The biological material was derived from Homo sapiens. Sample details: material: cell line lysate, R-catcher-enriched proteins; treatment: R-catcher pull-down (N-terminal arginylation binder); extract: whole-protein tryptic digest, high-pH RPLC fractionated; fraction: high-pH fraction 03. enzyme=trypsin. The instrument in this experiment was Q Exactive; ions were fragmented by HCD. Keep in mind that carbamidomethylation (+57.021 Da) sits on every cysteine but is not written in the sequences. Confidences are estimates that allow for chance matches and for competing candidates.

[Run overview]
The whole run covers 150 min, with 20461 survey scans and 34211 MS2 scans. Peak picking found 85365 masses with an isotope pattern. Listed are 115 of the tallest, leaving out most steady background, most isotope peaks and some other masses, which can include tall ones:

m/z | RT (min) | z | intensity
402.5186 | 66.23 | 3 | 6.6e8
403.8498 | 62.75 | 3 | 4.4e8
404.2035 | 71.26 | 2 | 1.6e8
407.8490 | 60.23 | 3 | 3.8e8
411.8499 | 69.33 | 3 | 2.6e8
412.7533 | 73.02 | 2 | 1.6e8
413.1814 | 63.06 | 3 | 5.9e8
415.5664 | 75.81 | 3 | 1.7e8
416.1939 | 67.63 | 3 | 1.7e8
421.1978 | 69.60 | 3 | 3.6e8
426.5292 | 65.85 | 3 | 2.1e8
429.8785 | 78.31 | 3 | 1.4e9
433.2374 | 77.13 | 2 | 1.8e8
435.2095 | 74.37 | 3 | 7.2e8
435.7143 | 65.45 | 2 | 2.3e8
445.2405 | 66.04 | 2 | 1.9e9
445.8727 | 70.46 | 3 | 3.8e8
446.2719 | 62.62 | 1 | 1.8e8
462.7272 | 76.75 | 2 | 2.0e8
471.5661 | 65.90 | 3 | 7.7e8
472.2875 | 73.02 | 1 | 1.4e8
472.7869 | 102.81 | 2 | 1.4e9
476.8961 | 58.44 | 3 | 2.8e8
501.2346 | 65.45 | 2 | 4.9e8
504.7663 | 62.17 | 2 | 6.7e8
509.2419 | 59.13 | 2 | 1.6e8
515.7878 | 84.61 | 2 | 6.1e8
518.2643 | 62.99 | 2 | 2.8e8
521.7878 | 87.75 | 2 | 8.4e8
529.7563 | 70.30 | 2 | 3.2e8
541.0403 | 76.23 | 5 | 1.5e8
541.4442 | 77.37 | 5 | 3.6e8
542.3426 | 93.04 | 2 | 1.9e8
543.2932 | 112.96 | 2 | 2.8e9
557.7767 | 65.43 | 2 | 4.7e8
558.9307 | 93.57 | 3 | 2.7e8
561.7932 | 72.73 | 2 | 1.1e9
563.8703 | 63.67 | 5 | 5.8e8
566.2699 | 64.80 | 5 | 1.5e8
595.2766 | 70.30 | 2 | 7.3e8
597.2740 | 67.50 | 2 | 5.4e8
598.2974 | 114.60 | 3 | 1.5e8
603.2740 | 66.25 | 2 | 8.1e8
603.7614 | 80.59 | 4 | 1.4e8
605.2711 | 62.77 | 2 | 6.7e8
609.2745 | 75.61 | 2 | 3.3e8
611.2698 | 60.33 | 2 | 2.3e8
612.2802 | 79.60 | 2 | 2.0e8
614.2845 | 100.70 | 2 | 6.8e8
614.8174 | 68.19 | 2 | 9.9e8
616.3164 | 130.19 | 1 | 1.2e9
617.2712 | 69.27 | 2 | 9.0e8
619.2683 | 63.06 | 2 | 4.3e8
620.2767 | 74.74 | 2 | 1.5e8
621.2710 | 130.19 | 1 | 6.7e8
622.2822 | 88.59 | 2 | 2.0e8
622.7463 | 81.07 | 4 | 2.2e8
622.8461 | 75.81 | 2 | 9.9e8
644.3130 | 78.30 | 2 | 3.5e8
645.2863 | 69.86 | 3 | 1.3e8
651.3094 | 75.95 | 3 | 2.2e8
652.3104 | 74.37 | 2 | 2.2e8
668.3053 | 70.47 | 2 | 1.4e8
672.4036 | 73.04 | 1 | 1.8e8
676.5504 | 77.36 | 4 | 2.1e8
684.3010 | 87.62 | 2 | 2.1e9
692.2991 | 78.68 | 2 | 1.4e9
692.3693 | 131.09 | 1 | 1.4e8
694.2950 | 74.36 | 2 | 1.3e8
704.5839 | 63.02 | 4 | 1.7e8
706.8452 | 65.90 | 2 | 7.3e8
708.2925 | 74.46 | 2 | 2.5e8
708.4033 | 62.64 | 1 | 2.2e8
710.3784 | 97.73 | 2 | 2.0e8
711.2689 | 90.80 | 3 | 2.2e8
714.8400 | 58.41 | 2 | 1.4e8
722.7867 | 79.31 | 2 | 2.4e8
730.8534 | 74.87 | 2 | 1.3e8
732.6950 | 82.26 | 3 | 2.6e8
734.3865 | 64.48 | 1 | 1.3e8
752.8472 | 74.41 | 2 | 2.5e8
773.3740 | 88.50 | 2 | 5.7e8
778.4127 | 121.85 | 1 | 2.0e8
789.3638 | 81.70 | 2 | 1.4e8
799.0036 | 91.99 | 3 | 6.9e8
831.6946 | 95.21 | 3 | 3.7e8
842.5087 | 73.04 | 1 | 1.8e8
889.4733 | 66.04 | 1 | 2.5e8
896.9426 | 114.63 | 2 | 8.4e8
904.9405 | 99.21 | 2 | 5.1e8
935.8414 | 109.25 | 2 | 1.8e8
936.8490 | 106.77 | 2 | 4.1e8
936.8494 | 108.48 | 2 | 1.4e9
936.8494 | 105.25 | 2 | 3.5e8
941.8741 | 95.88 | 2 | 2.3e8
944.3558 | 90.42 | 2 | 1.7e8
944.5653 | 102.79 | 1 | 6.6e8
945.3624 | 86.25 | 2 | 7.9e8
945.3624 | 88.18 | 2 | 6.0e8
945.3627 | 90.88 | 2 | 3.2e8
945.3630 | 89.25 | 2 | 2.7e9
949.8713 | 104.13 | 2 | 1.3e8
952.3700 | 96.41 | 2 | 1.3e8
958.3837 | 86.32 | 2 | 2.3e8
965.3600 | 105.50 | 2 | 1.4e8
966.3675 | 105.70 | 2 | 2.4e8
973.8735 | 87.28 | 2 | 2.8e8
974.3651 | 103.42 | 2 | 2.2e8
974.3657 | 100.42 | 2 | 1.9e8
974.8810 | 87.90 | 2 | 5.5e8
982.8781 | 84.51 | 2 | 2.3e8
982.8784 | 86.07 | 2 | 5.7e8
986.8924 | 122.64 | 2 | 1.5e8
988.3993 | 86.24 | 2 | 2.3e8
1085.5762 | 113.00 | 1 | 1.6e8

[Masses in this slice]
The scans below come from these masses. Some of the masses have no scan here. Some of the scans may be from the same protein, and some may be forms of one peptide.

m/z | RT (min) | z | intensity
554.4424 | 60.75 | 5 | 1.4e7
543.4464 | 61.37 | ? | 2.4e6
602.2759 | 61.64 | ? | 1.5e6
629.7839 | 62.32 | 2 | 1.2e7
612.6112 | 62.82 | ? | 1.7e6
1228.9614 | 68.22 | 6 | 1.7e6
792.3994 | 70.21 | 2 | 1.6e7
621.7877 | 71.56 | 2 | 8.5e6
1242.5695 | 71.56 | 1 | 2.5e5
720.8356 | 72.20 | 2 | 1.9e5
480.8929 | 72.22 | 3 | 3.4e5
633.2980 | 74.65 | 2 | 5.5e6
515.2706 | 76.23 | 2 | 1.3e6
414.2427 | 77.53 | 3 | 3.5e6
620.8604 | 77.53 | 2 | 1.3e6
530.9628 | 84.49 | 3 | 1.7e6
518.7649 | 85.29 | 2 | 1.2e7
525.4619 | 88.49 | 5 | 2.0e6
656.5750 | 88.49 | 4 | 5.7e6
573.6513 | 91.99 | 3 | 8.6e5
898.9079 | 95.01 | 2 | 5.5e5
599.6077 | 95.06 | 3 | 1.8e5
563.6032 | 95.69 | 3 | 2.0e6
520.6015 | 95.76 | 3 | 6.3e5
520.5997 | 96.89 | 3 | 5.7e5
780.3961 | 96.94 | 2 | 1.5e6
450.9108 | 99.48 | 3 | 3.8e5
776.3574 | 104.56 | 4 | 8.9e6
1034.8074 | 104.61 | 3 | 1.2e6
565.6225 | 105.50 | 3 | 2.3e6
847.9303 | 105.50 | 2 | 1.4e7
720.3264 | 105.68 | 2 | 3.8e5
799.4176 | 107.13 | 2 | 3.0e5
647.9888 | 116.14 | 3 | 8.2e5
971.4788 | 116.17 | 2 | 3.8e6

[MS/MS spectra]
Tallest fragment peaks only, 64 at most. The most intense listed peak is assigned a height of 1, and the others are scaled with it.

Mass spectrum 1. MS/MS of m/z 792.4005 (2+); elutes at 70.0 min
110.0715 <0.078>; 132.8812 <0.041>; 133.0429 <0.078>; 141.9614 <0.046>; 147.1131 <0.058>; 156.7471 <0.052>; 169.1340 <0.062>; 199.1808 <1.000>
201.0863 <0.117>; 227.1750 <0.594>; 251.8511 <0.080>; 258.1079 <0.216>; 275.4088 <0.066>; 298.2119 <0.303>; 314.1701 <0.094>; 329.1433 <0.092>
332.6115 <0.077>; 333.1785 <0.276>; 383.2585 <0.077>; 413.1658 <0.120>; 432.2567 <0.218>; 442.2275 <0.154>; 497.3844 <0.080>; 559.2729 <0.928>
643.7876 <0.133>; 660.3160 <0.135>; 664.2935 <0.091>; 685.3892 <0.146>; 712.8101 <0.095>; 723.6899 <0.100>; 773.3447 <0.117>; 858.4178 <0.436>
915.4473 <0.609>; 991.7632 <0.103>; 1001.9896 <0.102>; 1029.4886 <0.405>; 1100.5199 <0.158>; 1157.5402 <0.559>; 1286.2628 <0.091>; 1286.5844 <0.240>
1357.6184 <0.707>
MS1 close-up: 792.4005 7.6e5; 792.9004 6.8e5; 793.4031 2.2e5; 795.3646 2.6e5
Best hit: IIAEGANGPTTPEADK
Certainty: near certain, 99%
Peaks accounted for:
m/z 147.1131: y1
m/z 199.1808: a2
m/z 201.0863: int AE
m/z 227.1750: b2
m/z 258.1079: int AEG
m/z 298.2119: b3
m/z 314.1701: int IAE
m/z 329.1433: int AEGA
m/z 333.1785: y3
m/z 413.1658: int PEAD
m/z 559.2729: y5
m/z 643.7876: y13++
m/z 660.3160: y6
m/z 858.4178: y8
m/z 915.4473: y9
m/z 1029.4886: y10
m/z 1100.5199: y11
m/z 1157.5402: y12
m/z 1286.5844: y13
m/z 1357.6184: y14

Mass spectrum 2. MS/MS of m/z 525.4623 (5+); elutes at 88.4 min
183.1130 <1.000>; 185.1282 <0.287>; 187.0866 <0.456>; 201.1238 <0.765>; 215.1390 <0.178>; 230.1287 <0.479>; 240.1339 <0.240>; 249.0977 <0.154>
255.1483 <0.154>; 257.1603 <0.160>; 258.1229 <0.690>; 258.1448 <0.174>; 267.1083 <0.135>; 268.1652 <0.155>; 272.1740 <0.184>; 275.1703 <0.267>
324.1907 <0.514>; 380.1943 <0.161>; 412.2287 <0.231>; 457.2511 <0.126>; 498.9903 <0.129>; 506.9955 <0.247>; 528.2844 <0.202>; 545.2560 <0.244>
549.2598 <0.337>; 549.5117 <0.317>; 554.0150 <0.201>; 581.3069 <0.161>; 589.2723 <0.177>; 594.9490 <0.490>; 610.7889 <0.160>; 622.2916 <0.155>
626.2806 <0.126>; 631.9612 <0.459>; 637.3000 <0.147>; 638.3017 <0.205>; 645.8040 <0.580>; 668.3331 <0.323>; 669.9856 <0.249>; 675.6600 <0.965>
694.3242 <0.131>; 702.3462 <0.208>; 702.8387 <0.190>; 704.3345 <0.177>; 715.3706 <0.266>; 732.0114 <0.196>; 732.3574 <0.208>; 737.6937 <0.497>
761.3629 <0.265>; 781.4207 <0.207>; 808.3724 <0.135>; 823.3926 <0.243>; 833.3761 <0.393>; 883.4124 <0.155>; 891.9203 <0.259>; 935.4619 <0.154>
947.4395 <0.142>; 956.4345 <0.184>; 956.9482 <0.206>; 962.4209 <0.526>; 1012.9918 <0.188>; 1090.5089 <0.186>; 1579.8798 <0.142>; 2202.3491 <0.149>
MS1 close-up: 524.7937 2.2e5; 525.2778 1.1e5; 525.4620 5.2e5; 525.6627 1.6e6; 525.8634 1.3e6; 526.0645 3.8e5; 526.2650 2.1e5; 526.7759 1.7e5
Best hit: EVLAWLEHNQLAEKEEYEHQK
Certainty: near certain, 99%
Peaks accounted for:
m/z 185.1282: int LA
m/z 201.1238: a2
m/z 230.1287: int AW-CO
m/z 249.0977: int EH-H2O
m/z 257.1603: y2-H2O
m/z 258.1229: int AW
m/z 258.1448: y2-NH3
m/z 267.1083: int EH
m/z 275.1703: y2
m/z 324.1907: b3-H2O
m/z 380.1943: int LEH
m/z 412.2287: y3
m/z 549.2598: y13+++
m/z 581.3069: b5-H2O
m/z 594.9490: y14+++
m/z 645.8040: y10++
m/z 675.6600: y16+++
m/z 702.3462: y11++
m/z 704.3345: y5
m/z 737.6937: y17+++
m/z 761.3629: y18+++
m/z 823.3926: y13++
m/z 833.3761: y6
m/z 883.4124: y14-NH3++
m/z 891.9203: y14++
m/z 947.4395: y15-H2O++
m/z 956.4345: y15++
m/z 962.4209: y7
m/z 1012.9918: y16++
m/z 1090.5089: y8

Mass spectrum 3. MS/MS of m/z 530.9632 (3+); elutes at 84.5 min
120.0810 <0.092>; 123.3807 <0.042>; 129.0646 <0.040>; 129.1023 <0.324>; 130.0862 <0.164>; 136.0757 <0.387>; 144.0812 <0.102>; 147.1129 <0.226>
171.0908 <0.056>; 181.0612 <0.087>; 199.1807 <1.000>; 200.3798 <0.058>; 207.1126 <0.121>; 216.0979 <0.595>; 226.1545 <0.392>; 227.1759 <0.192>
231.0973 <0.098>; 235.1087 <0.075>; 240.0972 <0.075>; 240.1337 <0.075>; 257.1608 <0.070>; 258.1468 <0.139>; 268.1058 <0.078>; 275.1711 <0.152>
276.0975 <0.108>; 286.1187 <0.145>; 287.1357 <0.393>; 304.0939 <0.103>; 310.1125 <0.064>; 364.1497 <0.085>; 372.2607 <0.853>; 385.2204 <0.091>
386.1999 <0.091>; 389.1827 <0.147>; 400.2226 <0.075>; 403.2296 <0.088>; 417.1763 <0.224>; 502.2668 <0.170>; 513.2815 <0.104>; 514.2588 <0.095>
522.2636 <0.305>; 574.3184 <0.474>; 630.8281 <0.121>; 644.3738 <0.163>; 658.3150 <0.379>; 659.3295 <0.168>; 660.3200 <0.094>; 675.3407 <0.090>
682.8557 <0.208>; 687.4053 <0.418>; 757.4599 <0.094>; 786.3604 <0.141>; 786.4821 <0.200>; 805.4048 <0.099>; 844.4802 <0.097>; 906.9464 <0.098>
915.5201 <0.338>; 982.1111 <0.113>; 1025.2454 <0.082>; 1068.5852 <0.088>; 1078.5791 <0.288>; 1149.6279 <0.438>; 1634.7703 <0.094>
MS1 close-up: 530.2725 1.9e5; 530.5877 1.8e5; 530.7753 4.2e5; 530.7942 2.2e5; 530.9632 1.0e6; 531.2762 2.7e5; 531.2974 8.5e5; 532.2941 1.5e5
Best hit: LISQAYEVLSDPKK
Certainty: near certain, 99%
Peaks accounted for:
m/z 129.1023: y1-H2O
m/z 130.0862: y1-NH3
m/z 136.0757: Imm-Y
m/z 147.1129: y1
m/z 199.1807: a2
m/z 207.1126: int AY-CO
m/z 216.0979: int SQ
m/z 226.1545: int PK
m/z 227.1759: b2
m/z 235.1087: int AY
m/z 287.1357: int SQA
m/z 364.1497: int AYE
m/z 372.2607: y3
m/z 385.2204: y7-NH3++
m/z 400.2226: int ISQA
m/z 574.3184: y5
m/z 630.8281: y11-NH3++
m/z 682.8557: y12++
m/z 687.4053: y6
m/z 786.4821: y7
m/z 805.4048: b7
m/z 915.5201: y8
m/z 1078.5791: y9
m/z 1149.6279: y10

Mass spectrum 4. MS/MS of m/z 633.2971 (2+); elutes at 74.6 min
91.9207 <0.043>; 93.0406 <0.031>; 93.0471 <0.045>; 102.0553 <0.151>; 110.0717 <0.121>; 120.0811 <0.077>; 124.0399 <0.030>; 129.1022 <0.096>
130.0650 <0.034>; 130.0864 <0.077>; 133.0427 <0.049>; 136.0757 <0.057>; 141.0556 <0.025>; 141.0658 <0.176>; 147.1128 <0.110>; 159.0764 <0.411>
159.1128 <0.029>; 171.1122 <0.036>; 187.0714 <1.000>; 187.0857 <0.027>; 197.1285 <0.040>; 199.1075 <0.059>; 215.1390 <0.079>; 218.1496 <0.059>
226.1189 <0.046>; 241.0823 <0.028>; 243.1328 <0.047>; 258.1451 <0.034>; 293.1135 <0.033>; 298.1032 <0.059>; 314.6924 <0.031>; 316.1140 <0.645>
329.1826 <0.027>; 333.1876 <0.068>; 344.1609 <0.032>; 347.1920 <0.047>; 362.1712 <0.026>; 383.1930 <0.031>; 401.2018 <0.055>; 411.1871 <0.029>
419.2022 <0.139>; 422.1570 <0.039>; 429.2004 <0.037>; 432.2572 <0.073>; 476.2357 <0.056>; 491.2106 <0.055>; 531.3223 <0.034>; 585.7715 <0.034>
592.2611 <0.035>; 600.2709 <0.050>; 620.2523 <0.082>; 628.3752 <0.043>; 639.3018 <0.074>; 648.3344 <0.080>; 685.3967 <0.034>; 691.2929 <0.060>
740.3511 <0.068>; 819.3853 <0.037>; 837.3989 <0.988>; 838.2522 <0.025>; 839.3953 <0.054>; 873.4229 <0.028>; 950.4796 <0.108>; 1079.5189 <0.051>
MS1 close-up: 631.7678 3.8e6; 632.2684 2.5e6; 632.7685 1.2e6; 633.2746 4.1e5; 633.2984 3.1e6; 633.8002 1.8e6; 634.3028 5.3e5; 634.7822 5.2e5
Best hit: GEELPTYEEAK
Certainty: near certain, 99%
Peaks accounted for:
m/z 102.0553: Imm-E
m/z 129.1022: y1-H2O
m/z 130.0864: y1-NH3
m/z 136.0757: Imm-Y
m/z 147.1128: y1
m/z 159.0764: a2
m/z 171.1122: int PT-CO
m/z 187.0714: b2
m/z 199.1075: int PT
m/z 215.1390: int EL-CO
m/z 218.1496: y2
m/z 243.1328: int EL
m/z 293.1135: int YE
m/z 298.1032: b3-H2O
m/z 316.1140: b3
m/z 329.1826: y3-H2O
m/z 344.1609: int PTY-H2O
m/z 347.1920: y3
m/z 362.1712: int PTY
m/z 401.2018: a4
m/z 411.1871: b4-H2O
m/z 419.2022: y7++
m/z 422.1570: int YEE
m/z 429.2004: b4
m/z 476.2357: y4
m/z 491.2106: int PTYE
m/z 620.2523: int PTYEE
m/z 639.3018: y5
m/z 691.2929: int PTYEEA
m/z 740.3511: y6
m/z 819.3853: y7-H2O
m/z 837.3989: y7
m/z 950.4796: y8
m/z 1079.5189: y9

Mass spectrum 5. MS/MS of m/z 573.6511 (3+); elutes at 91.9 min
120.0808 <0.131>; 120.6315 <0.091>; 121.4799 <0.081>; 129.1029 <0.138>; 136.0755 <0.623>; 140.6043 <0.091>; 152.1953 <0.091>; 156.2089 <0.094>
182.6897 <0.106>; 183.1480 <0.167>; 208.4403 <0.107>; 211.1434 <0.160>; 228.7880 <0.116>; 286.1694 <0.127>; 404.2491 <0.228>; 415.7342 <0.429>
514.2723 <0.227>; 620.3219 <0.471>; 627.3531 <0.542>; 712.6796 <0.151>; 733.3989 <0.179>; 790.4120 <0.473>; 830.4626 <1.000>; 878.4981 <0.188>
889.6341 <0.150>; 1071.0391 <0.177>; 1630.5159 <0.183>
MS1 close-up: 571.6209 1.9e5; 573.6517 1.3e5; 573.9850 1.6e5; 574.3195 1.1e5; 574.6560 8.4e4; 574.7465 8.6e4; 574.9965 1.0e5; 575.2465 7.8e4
Best hit: PLM(ox)GVIYVPLTDKEK
Certainty: near certain, 99%
Peaks accounted for:
m/z 129.1029: y1-H2O
m/z 136.0755: Imm-Y
m/z 183.1480: a2
m/z 211.1434: b2
m/z 404.2491: y3
m/z 415.7342: y7++
m/z 514.2723: b5
m/z 620.3219: y5
m/z 627.3531: b6
m/z 733.3989: y6
m/z 790.4120: b7
m/z 830.4626: y7

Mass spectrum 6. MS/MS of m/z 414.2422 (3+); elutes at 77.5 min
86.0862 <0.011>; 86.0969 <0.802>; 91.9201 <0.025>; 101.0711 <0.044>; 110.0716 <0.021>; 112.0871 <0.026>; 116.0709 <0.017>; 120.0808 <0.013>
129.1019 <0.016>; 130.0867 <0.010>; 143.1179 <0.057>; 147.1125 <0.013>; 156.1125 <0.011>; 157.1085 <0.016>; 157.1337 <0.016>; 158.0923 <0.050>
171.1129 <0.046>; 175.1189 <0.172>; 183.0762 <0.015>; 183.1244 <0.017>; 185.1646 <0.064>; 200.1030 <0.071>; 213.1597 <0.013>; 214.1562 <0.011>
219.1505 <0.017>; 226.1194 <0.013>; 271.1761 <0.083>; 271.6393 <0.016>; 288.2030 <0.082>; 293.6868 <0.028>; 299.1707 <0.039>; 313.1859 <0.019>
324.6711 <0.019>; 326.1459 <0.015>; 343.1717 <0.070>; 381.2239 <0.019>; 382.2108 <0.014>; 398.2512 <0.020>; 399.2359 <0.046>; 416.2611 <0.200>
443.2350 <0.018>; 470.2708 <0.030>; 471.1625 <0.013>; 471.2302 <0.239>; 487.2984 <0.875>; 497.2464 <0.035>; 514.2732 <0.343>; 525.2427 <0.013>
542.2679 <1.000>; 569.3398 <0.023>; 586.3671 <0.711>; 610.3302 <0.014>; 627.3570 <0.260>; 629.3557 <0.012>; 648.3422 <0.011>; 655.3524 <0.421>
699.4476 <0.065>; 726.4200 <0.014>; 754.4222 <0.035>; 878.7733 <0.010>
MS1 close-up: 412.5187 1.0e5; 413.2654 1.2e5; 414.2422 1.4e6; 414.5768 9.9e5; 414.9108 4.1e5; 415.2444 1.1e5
Best hit: GIHFSIVSPRK
Certainty: very likely, 90%
Peaks accounted for:
m/z 86.0969: Imm-L/I
m/z 110.0716: Imm-H
m/z 112.0871: Imm-R-NH3
m/z 120.0808: Imm-F
m/z 129.1019: y1-H2O
m/z 130.0867: y1-NH3
m/z 143.1179: a2
m/z 147.1125: y1
m/z 171.1129: b2
m/z 185.1646: int IV-CO
m/z 213.1597: int IV
m/z 271.6393: b5++
m/z 293.6868: y5++
m/z 470.2708: y4-NH3
m/z 487.2984: y4
m/z 514.2732: a5
m/z 542.2679: b5
m/z 569.3398: y5-NH3
m/z 586.3671: y5
m/z 627.3570: a6
m/z 655.3524: b6
m/z 699.4476: y6
m/z 754.4222: b7

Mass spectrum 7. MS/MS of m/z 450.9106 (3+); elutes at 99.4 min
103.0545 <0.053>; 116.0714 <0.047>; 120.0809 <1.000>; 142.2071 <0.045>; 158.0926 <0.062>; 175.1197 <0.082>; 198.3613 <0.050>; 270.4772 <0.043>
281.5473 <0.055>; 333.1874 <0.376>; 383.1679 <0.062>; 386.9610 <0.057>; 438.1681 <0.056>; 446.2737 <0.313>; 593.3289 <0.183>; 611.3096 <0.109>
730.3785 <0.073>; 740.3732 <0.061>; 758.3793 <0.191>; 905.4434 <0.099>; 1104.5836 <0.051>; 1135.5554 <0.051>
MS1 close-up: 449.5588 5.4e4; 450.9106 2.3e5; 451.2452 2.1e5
Best hit: EDRPLFFLTGR
Certainty: near certain, 99%
Peaks accounted for:
m/z 120.0809: Imm-F
m/z 158.0926: y1-NH3
m/z 175.1197: y1
m/z 333.1874: y3
m/z 383.1679: b3-H2O
m/z 446.2737: y4
m/z 593.3289: y5
m/z 611.3096: b5
m/z 740.3732: b6-H2O
m/z 758.3793: b6
m/z 905.4434: b7

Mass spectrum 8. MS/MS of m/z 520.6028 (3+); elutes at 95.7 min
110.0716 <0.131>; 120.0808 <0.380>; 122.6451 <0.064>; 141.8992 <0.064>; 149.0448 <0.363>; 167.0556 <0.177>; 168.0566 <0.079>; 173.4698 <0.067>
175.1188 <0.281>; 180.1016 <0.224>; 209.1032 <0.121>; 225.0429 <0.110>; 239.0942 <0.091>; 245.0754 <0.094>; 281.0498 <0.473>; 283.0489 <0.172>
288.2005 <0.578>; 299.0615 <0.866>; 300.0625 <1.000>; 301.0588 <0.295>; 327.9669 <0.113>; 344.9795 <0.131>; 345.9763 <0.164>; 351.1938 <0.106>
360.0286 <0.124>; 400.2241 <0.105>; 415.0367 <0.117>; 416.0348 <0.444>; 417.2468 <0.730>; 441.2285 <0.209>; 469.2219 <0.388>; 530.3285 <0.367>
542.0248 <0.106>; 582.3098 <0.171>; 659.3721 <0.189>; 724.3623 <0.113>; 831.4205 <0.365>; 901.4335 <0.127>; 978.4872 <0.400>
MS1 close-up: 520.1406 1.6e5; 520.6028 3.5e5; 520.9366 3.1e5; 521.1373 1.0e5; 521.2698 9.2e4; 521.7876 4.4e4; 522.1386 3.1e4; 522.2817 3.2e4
Best hit: LM(ox)AHLFGDELEIR
Certainty: near certain, 99%
Peaks accounted for:
m/z 110.0716: Imm-H
m/z 120.0808: Imm-F
m/z 175.1188: y1
m/z 209.1032: int AH
m/z 245.0754: int DE
m/z 288.2005: y2
m/z 417.2468: y3
m/z 441.2285: a4
m/z 469.2219: b4
m/z 530.3285: y4
m/z 582.3098: b5
m/z 659.3721: y5
m/z 831.4205: y7
m/z 978.4872: y8

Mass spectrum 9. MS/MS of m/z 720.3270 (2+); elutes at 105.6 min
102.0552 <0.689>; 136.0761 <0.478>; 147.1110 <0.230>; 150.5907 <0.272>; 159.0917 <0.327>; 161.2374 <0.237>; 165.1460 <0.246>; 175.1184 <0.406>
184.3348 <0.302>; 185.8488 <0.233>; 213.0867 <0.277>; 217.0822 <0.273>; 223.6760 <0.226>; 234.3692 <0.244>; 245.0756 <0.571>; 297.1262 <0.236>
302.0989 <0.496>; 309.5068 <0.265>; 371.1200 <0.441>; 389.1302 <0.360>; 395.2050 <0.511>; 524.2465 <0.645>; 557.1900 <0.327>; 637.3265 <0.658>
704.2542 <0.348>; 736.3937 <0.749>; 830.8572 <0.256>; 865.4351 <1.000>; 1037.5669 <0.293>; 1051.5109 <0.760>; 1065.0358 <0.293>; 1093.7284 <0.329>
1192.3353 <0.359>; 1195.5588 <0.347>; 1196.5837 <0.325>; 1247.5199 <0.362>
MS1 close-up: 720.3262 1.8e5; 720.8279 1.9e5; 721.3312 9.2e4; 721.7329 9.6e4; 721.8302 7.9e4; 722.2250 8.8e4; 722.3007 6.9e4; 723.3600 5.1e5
Best hit: no confident match

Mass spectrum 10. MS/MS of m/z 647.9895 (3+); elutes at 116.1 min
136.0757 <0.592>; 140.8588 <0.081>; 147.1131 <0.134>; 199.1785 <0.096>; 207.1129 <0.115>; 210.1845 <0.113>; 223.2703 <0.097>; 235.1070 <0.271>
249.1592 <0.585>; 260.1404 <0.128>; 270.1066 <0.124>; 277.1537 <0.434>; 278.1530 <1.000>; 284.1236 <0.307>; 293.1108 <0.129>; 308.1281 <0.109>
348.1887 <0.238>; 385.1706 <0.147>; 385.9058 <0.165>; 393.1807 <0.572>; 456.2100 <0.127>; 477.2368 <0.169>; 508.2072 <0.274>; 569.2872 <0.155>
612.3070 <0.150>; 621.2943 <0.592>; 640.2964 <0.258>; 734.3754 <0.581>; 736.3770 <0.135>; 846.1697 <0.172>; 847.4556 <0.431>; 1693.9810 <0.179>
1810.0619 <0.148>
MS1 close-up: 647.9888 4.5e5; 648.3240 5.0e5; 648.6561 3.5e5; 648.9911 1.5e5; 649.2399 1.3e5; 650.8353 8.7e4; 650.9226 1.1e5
Best hit: LYAYEPADTALLLDN(deam)MK
Certainty: near certain, 99%
Peaks accounted for:
m/z 136.0757: Imm-Y
m/z 147.1131: y1
m/z 207.1129: int YA-CO
m/z 235.1070: int YA
m/z 249.1592: a2
m/z 260.1404: y2-H2O
m/z 277.1537: b2
m/z 278.1530: y2
m/z 284.1236: int PAD
m/z 293.1108: int YE
m/z 348.1887: b3
m/z 385.1706: int PADT
m/z 393.1807: y3
m/z 456.2100: int PADTA
m/z 508.2072: y4
m/z 612.3070: a5
m/z 621.2943: y5
m/z 640.2964: b5
m/z 734.3754: y6
m/z 847.4556: y7

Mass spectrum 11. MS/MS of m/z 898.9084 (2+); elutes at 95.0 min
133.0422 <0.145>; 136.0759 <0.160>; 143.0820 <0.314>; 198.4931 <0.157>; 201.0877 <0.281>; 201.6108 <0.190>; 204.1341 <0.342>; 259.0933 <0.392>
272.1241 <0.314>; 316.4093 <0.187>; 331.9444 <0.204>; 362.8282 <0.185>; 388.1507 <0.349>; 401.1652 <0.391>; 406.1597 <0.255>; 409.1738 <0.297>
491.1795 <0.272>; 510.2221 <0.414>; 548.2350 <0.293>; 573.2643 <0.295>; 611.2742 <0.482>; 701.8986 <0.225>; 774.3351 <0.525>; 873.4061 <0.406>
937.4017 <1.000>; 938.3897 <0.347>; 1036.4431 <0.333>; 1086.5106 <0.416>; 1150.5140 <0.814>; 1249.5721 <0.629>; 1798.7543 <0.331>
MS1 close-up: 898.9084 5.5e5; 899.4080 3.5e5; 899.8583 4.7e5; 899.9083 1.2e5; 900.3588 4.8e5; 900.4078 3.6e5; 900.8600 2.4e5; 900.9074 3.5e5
Best hit: AAEEFVNVYYTTM(ox)DK
Certainty: near certain, 99%
Peaks accounted for:
m/z 136.0759: Imm-Y
m/z 143.0820: b2
m/z 201.0877: int AE
m/z 259.0933: int EE
m/z 272.1241: b3
m/z 388.1507: int EEF-H2O
m/z 401.1652: b4
m/z 406.1597: int EEF
m/z 409.1738: y3
m/z 510.2221: y4
m/z 548.2350: b5
m/z 611.2742: y5
m/z 774.3351: y6
m/z 937.4017: y7
m/z 1086.5106: y9-CH4SO
m/z 1150.5140: y9
m/z 1249.5721: y10

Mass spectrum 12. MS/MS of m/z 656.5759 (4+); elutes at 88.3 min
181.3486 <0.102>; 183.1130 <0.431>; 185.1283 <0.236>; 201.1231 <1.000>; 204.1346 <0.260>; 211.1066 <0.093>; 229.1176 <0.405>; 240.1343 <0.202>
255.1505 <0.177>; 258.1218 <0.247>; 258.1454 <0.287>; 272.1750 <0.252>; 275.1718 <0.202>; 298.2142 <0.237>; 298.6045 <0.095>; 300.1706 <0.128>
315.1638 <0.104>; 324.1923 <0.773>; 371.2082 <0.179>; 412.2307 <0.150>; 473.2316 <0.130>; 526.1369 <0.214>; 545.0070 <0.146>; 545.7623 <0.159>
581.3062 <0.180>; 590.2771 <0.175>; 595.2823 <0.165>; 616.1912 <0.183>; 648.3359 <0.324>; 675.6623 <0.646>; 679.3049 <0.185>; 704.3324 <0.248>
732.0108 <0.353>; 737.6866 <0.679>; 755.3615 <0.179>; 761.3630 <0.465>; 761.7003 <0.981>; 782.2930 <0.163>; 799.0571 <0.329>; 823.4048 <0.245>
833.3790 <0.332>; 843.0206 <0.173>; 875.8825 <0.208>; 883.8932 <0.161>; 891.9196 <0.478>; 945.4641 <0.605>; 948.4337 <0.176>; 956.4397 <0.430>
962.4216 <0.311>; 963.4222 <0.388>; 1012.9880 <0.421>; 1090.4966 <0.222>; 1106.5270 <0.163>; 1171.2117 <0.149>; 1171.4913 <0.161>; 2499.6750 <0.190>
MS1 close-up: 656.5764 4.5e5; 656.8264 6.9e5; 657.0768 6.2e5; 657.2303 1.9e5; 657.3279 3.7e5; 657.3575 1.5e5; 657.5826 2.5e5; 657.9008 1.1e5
The same neutral mass as scan 2, at another charge and at about the same time. Recurring here: that scan's y8, y13++, y14++, y15++, y16++, y16+++, y17+++ and y18+++.
Best hit: EVLAWLEHNQLAEKEEYEHQK
Certainty: near certain, 99%
Peaks accounted for:
m/z 185.1283: int LA
m/z 201.1231: a2
m/z 211.1066: b2-H2O
m/z 229.1176: b2
m/z 258.1218: int AW
m/z 258.1454: y2-NH3
m/z 272.1750: int WL-CO
m/z 275.1718: y2
m/z 300.1706: int WL
m/z 324.1923: b3-H2O
m/z 371.2082: int LAW
m/z 412.2307: y3
m/z 545.7623: y8++
m/z 581.3062: b5-H2O
m/z 675.6623: y16+++
m/z 704.3324: y5
m/z 737.6866: y17+++
m/z 761.3630: y18+++
m/z 761.7003: y18+++ isotope
m/z 799.0571: y19+++
m/z 823.4048: y13++
m/z 833.3790: y6
m/z 891.9196: y14++
m/z 956.4397: y15++
m/z 962.4216: y7
m/z 1012.9880: y16++
m/z 1090.4966: y8
m/z 1106.5270: b18++

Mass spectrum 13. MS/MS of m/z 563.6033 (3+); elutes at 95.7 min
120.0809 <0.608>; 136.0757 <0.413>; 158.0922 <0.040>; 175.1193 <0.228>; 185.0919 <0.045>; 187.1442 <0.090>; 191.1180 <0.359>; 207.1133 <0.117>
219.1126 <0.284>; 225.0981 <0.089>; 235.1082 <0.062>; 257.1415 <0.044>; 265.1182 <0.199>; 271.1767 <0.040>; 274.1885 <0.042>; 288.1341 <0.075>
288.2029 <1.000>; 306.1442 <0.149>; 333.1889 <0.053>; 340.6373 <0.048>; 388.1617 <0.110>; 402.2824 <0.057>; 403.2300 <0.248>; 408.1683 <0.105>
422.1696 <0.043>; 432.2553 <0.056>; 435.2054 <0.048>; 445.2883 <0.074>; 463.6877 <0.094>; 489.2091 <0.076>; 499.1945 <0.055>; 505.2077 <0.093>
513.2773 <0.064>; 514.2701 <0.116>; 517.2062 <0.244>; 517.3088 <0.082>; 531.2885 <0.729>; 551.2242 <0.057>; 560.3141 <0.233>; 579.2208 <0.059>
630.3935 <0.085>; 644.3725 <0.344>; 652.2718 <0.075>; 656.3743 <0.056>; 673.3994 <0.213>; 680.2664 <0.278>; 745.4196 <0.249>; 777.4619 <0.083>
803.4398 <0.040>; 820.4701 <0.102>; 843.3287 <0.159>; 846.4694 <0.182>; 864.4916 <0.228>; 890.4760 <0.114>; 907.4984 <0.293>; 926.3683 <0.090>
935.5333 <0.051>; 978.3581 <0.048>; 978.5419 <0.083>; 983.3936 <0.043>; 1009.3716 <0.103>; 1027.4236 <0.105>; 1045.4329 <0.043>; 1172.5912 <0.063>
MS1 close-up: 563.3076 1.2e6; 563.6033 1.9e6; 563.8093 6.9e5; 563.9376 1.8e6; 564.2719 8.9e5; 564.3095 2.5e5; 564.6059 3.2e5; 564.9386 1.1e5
Best hit: unknown

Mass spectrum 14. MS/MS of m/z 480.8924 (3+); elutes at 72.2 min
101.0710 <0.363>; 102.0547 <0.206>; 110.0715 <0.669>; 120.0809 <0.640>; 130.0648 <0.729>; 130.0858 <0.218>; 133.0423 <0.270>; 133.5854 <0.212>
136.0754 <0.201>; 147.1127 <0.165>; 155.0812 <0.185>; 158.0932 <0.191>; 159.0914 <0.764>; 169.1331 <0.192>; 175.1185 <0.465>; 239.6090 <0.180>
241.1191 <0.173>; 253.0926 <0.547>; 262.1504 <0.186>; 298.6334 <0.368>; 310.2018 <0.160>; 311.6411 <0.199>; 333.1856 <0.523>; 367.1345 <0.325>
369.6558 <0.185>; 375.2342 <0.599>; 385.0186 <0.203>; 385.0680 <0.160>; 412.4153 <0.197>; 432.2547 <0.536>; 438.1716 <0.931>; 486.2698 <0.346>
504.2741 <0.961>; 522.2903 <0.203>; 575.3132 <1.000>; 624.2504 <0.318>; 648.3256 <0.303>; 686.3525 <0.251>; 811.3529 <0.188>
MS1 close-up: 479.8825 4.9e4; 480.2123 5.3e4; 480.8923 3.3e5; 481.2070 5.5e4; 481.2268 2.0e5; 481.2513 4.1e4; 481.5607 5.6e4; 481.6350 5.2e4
Best hit: DHNAWNQAELSR
Certainty: near certain, 99%
Peaks accounted for:
m/z 101.0710: Imm-Q
m/z 102.0547: Imm-E
m/z 110.0715: Imm-H
m/z 158.0932: y1-NH3
m/z 159.0914: Imm-W
m/z 175.1185: y1
m/z 253.0926: b2
m/z 262.1504: y2
m/z 367.1345: b3
m/z 375.2342: y3
m/z 438.1716: b4
m/z 486.2698: y4-H2O
m/z 504.2741: y4
m/z 575.3132: y5
m/z 624.2504: b5

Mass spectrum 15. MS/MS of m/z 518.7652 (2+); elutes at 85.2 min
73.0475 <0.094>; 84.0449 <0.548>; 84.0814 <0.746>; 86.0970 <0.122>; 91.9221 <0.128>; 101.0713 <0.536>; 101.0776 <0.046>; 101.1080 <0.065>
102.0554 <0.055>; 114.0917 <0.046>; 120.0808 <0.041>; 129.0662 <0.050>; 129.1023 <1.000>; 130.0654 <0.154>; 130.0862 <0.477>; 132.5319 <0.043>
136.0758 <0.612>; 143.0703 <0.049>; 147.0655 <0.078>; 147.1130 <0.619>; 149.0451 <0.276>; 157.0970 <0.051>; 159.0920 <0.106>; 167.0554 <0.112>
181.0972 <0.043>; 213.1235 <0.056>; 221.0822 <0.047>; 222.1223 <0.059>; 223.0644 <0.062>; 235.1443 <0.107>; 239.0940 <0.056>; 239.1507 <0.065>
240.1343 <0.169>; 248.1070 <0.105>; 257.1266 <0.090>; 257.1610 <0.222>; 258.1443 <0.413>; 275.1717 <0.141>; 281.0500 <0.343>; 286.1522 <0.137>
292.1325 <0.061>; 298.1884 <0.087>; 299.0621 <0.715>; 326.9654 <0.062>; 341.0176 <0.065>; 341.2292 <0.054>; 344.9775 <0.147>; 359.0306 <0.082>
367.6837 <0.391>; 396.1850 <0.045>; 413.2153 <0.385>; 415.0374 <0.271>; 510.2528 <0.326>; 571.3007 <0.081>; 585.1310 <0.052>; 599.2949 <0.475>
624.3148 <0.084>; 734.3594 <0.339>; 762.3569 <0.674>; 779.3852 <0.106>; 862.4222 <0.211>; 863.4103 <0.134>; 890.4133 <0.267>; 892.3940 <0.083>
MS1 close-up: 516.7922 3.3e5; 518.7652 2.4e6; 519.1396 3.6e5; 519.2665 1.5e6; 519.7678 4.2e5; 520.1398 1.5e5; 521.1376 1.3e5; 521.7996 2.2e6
Best hit: (fo)-IRDWYQK
Certainty: likely, 75%
Not ruled out: something unlisted [long shot, 25%]
Peaks accounted for:
m/z 84.0449: Imm-Q-NH3
m/z 84.0814: Imm-K-NH3
m/z 86.0970: Imm-L/I
m/z 101.0713: Imm-Q
m/z 101.1080: Imm-K
m/z 114.0917: a1
m/z 129.1023: y1-H2O
m/z 130.0862: y1-NH3
m/z 136.0758: Imm-Y
m/z 147.1130: y1
m/z 159.0920: Imm-W
m/z 257.1610: y2-H2O
m/z 258.1443: y2-NH3
m/z 275.1717: y2
m/z 298.1884: b2
m/z 396.1850: b3-NH3
m/z 413.2153: b3
m/z 510.2528: parent-NH3++
m/z 571.3007: a4
m/z 599.2949: b4
m/z 624.3148: y4
m/z 734.3594: a5
m/z 762.3569: b5
m/z 862.4222: a6
m/z 890.4133: b6

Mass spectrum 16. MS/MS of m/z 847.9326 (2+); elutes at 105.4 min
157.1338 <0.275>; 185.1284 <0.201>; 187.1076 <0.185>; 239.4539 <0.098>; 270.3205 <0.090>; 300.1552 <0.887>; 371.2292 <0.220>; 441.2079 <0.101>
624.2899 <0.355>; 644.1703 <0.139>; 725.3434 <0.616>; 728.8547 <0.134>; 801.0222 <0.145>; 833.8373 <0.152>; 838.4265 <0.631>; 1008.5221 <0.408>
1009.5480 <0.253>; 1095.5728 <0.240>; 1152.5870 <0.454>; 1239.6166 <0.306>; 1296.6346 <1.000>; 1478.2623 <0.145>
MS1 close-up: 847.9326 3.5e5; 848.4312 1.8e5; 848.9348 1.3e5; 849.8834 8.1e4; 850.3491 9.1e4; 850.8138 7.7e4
Best hit: ALDVGSGSGILTACFAR
Certainty: near certain, 99%
Peaks accounted for:
m/z 157.1338: a2
m/z 185.1284: b2
m/z 300.1552: b3
m/z 371.2292: int SGIL
m/z 624.2899: y5
m/z 725.3434: y6
m/z 838.4265: y7
m/z 1008.5221: y9
m/z 1095.5728: y10
m/z 1152.5870: y11
m/z 1239.6166: y12
m/z 1296.6346: y13

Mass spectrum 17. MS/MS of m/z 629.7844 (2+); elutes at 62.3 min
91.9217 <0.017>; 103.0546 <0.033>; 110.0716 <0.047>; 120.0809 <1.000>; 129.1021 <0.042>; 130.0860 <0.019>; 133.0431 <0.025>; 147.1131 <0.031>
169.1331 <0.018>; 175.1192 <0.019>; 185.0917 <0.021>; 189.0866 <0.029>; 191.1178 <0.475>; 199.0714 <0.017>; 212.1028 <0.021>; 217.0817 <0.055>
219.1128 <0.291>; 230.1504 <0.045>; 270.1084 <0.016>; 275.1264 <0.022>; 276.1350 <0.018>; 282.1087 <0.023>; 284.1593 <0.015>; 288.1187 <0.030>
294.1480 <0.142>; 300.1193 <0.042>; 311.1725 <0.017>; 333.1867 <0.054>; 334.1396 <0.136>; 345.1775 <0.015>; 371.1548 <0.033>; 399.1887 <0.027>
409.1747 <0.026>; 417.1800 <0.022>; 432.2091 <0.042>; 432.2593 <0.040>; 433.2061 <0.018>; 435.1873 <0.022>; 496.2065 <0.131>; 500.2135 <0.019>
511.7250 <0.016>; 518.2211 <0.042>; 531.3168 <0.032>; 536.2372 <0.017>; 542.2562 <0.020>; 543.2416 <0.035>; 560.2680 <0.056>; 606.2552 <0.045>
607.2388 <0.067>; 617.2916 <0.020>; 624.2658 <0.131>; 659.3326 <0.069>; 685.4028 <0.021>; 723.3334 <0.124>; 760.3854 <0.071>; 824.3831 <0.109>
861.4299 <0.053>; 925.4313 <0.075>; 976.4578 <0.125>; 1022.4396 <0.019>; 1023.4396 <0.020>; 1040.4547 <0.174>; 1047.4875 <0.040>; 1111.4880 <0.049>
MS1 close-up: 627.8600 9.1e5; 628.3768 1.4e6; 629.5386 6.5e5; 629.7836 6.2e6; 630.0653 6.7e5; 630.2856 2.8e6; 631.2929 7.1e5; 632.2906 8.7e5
Best hit: FADTTVQSDM(ox)K
Certainty: near certain, 99%
Peaks accounted for:
m/z 120.0809: Imm-F
m/z 129.1021: y1-H2O
m/z 130.0860: y1-NH3
m/z 147.1131: y1
m/z 189.0866: int DT-CO
m/z 191.1178: a2
m/z 199.0714: int DT-H2O
m/z 217.0817: int DT
m/z 219.1128: b2
m/z 230.1504: y2-CH4SO
m/z 270.1084: int ADT-H2O
m/z 276.1350: y2-H2O
m/z 288.1187: int ADT
m/z 294.1480: y2
m/z 334.1396: b3
m/z 345.1775: y3-CH4SO
m/z 409.1747: y3
m/z 417.1800: b4-H2O
m/z 432.2091: y4-CH4SO
m/z 435.1873: b4
m/z 496.2065: y4
m/z 511.7250: y9-H2O++
m/z 518.2211: b5-H2O
m/z 536.2372: b5
m/z 560.2680: y5-CH4SO
m/z 606.2552: y5-H2O
m/z 607.2388: y5-NH3
m/z 617.2916: b6-H2O
m/z 624.2658: y5
m/z 659.3326: y6-CH4SO
m/z 723.3334: y6
m/z 760.3854: y7-CH4SO
m/z 824.3831: y7
m/z 861.4299: y8-CH4SO
m/z 925.4313: y8
m/z 976.4578: y9-CH4SO
m/z 1022.4396: y9-H2O
m/z 1023.4396: y9-H2O isotope
m/z 1040.4547: y9
m/z 1111.4880: y10

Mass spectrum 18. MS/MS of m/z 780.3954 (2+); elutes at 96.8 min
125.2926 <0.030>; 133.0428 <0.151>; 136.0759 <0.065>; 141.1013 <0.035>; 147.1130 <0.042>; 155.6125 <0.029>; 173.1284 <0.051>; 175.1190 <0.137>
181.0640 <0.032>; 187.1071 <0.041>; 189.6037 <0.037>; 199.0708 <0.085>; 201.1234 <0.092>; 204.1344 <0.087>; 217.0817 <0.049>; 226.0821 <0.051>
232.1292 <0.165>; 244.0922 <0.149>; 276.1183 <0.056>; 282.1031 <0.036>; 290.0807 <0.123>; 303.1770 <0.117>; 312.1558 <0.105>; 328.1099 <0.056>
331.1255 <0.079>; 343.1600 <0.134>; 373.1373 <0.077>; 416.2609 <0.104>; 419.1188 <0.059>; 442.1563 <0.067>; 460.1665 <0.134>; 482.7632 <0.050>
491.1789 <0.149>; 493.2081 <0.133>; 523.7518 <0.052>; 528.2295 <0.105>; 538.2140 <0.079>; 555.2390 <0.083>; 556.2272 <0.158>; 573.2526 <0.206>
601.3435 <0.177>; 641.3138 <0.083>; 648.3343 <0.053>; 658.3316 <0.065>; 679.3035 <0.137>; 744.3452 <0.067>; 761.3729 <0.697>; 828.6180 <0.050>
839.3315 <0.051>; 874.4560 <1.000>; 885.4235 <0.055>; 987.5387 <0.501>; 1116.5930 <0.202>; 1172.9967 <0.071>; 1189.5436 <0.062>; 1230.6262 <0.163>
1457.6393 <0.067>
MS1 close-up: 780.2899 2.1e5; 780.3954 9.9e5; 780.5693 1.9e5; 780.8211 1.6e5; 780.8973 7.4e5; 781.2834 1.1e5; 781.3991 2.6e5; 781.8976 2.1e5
Best hit: LSENEIICNALQR
Certainty: near certain, 99%
Peaks accounted for:
m/z 133.0428: Imm-C(cam)
m/z 173.1284: a2
m/z 175.1190: y1
m/z 199.0708: int SE-H2O
m/z 201.1234: b2
m/z 217.0817: int SE
m/z 226.0821: int EN-H2O
m/z 244.0922: int EN
m/z 303.1770: y2
m/z 312.1558: b3-H2O
m/z 331.1255: int SEN
m/z 373.1373: int ENE
m/z 416.2609: y3
m/z 460.1665: int SENE
m/z 555.2390: b5-H2O
m/z 556.2272: b5-NH3
m/z 573.2526: b5
m/z 601.3435: y5
m/z 744.3452: y6-NH3
m/z 761.3729: y6
m/z 874.4560: y7
m/z 987.5387: y8
m/z 1116.5930: y9
m/z 1230.6262: y10

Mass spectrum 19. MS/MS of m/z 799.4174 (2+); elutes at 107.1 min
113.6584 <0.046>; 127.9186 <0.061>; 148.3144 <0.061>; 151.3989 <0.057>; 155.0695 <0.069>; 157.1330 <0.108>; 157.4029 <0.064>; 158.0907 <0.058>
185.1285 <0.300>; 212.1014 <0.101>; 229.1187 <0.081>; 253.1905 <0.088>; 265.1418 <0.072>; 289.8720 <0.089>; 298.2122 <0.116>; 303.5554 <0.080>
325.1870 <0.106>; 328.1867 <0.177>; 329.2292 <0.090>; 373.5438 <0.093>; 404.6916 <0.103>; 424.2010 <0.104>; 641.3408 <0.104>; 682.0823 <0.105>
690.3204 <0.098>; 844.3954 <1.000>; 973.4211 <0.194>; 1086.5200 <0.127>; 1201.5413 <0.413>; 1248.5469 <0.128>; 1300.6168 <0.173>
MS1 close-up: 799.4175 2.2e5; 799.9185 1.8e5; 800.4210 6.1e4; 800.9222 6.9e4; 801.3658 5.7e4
Best hit: AILVDLEPGTMD(-h2o)SVR
Certainty: long shot, 25%
Not ruled out: AILVDLEPGT(-h2o)MDSVR [long shot, 5%]; AILVDLEPGTMDS(-h2o)VR [long shot, 5%]; something unlisted [likely, 65%]
The peaks do not settle the modification site.
Peaks accounted for (best match):
m/z 157.1330: a2
m/z 158.0907: y1-NH3
m/z 185.1285: b2
m/z 229.1187: int DL
m/z 298.2122: b3
m/z 328.1867: int LVD
m/z 690.3204: y6
m/z 844.3954: y8
m/z 1086.5200: y10
m/z 1201.5413: y11
m/z 1300.6168: y12

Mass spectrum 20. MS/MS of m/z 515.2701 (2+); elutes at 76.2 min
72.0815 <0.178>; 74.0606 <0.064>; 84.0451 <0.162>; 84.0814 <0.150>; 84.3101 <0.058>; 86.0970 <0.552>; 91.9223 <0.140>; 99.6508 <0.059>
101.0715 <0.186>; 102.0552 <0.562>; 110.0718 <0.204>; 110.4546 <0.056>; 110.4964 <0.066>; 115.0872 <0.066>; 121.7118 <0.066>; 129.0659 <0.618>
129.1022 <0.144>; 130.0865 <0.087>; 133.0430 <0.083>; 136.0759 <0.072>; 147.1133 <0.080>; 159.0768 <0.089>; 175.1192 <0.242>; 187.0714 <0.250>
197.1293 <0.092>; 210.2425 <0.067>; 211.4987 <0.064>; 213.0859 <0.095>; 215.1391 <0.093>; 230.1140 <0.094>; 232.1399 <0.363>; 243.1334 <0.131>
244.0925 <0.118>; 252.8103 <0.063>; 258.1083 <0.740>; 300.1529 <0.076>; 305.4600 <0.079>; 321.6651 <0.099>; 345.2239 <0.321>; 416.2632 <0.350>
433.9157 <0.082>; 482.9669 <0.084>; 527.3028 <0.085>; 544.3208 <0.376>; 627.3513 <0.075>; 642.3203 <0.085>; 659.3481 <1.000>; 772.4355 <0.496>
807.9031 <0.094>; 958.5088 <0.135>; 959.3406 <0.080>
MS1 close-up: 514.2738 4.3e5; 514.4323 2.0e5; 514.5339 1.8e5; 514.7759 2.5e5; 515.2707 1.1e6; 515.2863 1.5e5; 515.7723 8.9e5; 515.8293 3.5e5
Best hit: AGELDQALGR
Certainty: near certain, 99%
Peaks accounted for:
m/z 84.0451: Imm-E-H2O
m/z 86.0970: Imm-L/I
m/z 101.0715: a2
m/z 102.0552: Imm-E
m/z 129.0659: b2
m/z 159.0768: int GE-CO
m/z 175.1192: y1
m/z 187.0714: int GE
m/z 215.1391: int EL-CO
m/z 230.1140: a3
m/z 232.1399: y2
m/z 243.1334: int EL
m/z 244.0925: int DQ
m/z 258.1083: b3
m/z 321.6651: y6-NH3++
m/z 345.2239: y3
m/z 416.2632: y4
m/z 544.3208: y5
m/z 642.3203: y6-NH3
m/z 659.3481: y6
m/z 772.4355: y7
m/z 958.5088: y9

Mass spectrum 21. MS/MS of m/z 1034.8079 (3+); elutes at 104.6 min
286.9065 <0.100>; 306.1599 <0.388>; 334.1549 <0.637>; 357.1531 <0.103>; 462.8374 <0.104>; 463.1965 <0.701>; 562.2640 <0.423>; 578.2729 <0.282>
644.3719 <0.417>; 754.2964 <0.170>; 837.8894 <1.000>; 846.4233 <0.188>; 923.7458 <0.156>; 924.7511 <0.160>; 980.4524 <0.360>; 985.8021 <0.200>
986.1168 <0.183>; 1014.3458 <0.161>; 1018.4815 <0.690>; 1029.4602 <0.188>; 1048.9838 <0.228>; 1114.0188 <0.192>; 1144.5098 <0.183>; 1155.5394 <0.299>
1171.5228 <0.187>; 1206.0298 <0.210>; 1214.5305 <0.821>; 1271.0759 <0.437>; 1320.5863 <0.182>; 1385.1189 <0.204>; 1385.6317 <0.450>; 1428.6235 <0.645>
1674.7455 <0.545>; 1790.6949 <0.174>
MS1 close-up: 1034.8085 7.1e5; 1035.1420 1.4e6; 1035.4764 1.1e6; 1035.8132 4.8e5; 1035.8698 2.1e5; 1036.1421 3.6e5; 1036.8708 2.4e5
Best hit: FWEVISDEHGIDPTGTYHGDSDLQLDR
Certainty: very likely, 90%
Peaks accounted for:
m/z 306.1599: a2
m/z 334.1549: b2
m/z 463.1965: b3
m/z 562.2640: b4
m/z 578.2729: y10++
m/z 644.3719: y5
m/z 837.8894: y15++
m/z 846.4233: y7
m/z 980.4524: y18++
m/z 1018.4815: y9
m/z 1048.9838: y19++
m/z 1155.5394: y10
m/z 1206.0298: y22-NH3++
m/z 1214.5305: y22++
m/z 1271.0759: y23++
m/z 1385.1189: y25++
m/z 1385.6317: y25++ isotope
m/z 1428.6235: b12
m/z 1674.7455: y15

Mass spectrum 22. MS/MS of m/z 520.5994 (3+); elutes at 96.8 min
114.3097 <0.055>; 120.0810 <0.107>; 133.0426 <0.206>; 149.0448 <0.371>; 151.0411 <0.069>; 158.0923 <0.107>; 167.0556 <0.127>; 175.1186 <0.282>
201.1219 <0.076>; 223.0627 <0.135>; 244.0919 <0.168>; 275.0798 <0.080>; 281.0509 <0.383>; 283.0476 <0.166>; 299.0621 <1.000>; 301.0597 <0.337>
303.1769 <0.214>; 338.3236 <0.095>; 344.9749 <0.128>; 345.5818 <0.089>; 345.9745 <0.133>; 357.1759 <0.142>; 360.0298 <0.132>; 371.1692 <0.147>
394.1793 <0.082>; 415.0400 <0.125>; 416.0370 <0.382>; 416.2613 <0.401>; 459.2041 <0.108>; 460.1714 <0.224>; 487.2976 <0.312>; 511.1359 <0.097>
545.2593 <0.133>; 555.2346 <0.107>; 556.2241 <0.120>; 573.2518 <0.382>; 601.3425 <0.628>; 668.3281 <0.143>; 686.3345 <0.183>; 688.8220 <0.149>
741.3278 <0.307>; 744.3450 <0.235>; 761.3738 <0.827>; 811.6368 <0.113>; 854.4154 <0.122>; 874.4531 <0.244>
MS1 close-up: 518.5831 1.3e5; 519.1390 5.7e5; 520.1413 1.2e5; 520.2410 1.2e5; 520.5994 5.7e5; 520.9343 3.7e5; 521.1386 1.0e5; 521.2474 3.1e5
The same neutral mass as scan 18, at another charge and at about the same time. The peaks in common include scan 18's b2, b5, y1, y2, y3, y5, y6 and y7.
Best hit: LSENEIICNALQR
Certainty: near certain, 99%
Peaks accounted for:
m/z 133.0426: Imm-C(cam)
m/z 158.0923: y1-NH3
m/z 175.1186: y1
m/z 201.1219: b2
m/z 244.0919: int EN
m/z 275.0798: int CN
m/z 303.1769: y2
m/z 357.1759: int NEI
m/z 416.2613: y3
m/z 459.2041: int ICNA
m/z 487.2976: y4
m/z 545.2593: a5
m/z 555.2346: b5-H2O
m/z 556.2241: b5-NH3
m/z 573.2518: b5
m/z 601.3425: y5
m/z 668.3281: b6-H2O
m/z 686.3345: b6
m/z 744.3450: y6-NH3
m/z 761.3738: y6
m/z 874.4531: y7

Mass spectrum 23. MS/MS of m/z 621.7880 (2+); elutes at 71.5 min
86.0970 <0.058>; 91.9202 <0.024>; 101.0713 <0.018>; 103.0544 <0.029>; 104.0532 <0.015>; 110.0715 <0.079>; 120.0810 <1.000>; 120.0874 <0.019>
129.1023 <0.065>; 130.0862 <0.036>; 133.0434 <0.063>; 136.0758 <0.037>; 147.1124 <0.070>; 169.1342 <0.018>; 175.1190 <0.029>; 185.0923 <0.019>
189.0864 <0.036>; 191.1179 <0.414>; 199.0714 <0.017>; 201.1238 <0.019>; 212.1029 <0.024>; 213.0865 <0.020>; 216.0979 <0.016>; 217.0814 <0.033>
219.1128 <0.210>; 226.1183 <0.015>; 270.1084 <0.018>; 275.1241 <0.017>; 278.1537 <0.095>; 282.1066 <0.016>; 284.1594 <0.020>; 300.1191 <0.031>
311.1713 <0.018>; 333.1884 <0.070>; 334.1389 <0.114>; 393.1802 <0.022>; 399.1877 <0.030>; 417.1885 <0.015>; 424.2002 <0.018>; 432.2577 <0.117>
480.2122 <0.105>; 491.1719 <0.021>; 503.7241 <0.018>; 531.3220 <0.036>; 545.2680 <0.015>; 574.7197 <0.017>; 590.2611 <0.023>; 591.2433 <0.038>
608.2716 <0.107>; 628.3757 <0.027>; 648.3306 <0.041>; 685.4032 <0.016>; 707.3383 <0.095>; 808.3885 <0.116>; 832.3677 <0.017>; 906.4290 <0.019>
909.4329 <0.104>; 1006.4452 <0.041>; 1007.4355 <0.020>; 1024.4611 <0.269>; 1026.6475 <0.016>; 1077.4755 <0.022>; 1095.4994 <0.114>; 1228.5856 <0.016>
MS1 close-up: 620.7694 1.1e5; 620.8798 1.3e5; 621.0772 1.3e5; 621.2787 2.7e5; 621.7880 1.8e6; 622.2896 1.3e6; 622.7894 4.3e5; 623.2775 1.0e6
Relative to scan 17, the neutral mass is about 15.99 Da lighter. Shared peaks include scan 17's b2, b3 and y1. Shifted by that mass: that scan's y2 to 278.1537, y3 to 393.1802, y4 to 480.2122, y5 to 608.2716, y6 to 707.3383.
Best hit: FADTTVQSDMK
Certainty: near certain, 99%
Peaks accounted for:
m/z 101.0713: Imm-Q
m/z 104.0532: Imm-M
m/z 120.0810: Imm-F
m/z 129.1023: y1-H2O
m/z 130.0862: y1-NH3
m/z 147.1124: y1
m/z 189.0864: int DT-CO
m/z 191.1179: a2
m/z 199.0714: int DT-H2O
m/z 201.1238: int TV
m/z 216.0979: int QS
m/z 217.0814: int DT
m/z 219.1128: b2
m/z 278.1537: y2
m/z 334.1389: b3
m/z 393.1802: y3
m/z 480.2122: y4
m/z 503.7241: y9-H2O++
m/z 590.2611: y5-H2O
m/z 591.2433: y5-NH3
m/z 608.2716: y5
m/z 707.3383: y6
m/z 808.3885: y7
m/z 909.4329: y8
m/z 1006.4452: y9-H2O
m/z 1007.4355: y9-NH3
m/z 1024.4611: y9
m/z 1095.4994: y10

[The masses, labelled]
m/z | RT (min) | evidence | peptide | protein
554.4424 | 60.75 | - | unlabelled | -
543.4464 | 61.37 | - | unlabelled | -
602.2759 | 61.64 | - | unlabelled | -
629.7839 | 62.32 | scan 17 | FADTTVQSDM(ox)K | HSPA6 (or a close relative)
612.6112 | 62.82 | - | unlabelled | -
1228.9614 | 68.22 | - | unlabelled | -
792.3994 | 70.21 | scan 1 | IIAEGANGPTTPEADK | GLUD1 (or a close relative)
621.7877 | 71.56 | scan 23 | FADTTVQSDMK | HSPA6 (or a close relative)
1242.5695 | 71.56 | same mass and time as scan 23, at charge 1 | FADTTVQSDMK | HSPA6 (or a close relative)
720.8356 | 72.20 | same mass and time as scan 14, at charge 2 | DHNAWNQAELSR | PDP2
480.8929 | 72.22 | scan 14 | DHNAWNQAELSR | PDP2
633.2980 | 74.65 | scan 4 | GEELPTYEEAK | AMOTL2
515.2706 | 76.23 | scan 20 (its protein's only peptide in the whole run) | AGELDQALGR | RTKN (rests on one peptide)
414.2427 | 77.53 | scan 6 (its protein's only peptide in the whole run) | GIHFSIVSPRK | MED25 (rests on one peptide)
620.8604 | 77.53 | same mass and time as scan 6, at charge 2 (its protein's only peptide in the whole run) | GIHFSIVSPRK | MED25 (rests on one peptide)
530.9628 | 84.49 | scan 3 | LISQAYEVLSDPKK | DNAJA4
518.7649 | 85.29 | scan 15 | (fo)-IRDWYQK (uncertain) | KRT19 (or a close relative), if the peptide is right
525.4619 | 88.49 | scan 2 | EVLAWLEHNQLAEKEEYEHQK | HSPA6
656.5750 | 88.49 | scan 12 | EVLAWLEHNQLAEKEEYEHQK | HSPA6
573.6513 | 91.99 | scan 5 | PLM(ox)GVIYVPLTDKEK | PCMT1
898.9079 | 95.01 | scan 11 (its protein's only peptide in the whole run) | AAEEFVNVYYTTM(ox)DK | NXT1 (rests on one peptide)
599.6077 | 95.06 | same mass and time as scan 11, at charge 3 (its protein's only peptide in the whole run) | AAEEFVNVYYTTM(ox)DK | NXT1 (rests on one peptide)
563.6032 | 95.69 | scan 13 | unlabelled | -
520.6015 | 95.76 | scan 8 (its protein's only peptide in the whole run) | LM(ox)AHLFGDELEIR | FARS2 (rests on one peptide)
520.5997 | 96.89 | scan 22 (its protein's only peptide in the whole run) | LSENEIICNALQR | CALCOCO2 (rests on one peptide)
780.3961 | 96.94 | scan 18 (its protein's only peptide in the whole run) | LSENEIICNALQR | CALCOCO2 (rests on one peptide)
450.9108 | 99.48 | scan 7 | EDRPLFFLTGR | GREB1
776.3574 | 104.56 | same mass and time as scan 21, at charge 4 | FWEVISDEHGIDPTGTYHGDSDLQLDR | TUBB
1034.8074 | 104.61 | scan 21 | FWEVISDEHGIDPTGTYHGDSDLQLDR | TUBB
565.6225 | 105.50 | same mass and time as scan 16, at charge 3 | ALDVGSGSGILTACFAR | PCMT1
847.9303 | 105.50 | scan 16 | ALDVGSGSGILTACFAR | PCMT1
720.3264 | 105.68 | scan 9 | unlabelled | -
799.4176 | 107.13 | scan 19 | AILVDLEPGTMD(-h2o)SVR (only a guess) | TUBB (or a close relative), if the peptide is right
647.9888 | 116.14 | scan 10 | LYAYEPADTALLLDN(deam)MK | AGR2
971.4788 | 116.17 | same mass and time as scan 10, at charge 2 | LYAYEPADTALLLDN(deam)MK | AGR2

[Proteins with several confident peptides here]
- Scans 2, 12, 17 and 23: 2 peptides of Heat shock 70 kDa protein 6 (HSPA6, P17066). These scans cover residues 80-90 and 578-598 of its 643 residues. 1 of the peptides could also come from a close relative.
- Scans 5 and 16: 2 peptides of Protein-L-isoaspartate(D-aspartate) O-methyltransferase (PCMT1, P22061). These scans cover residues 82-98 and 207-221 of its 227 residues.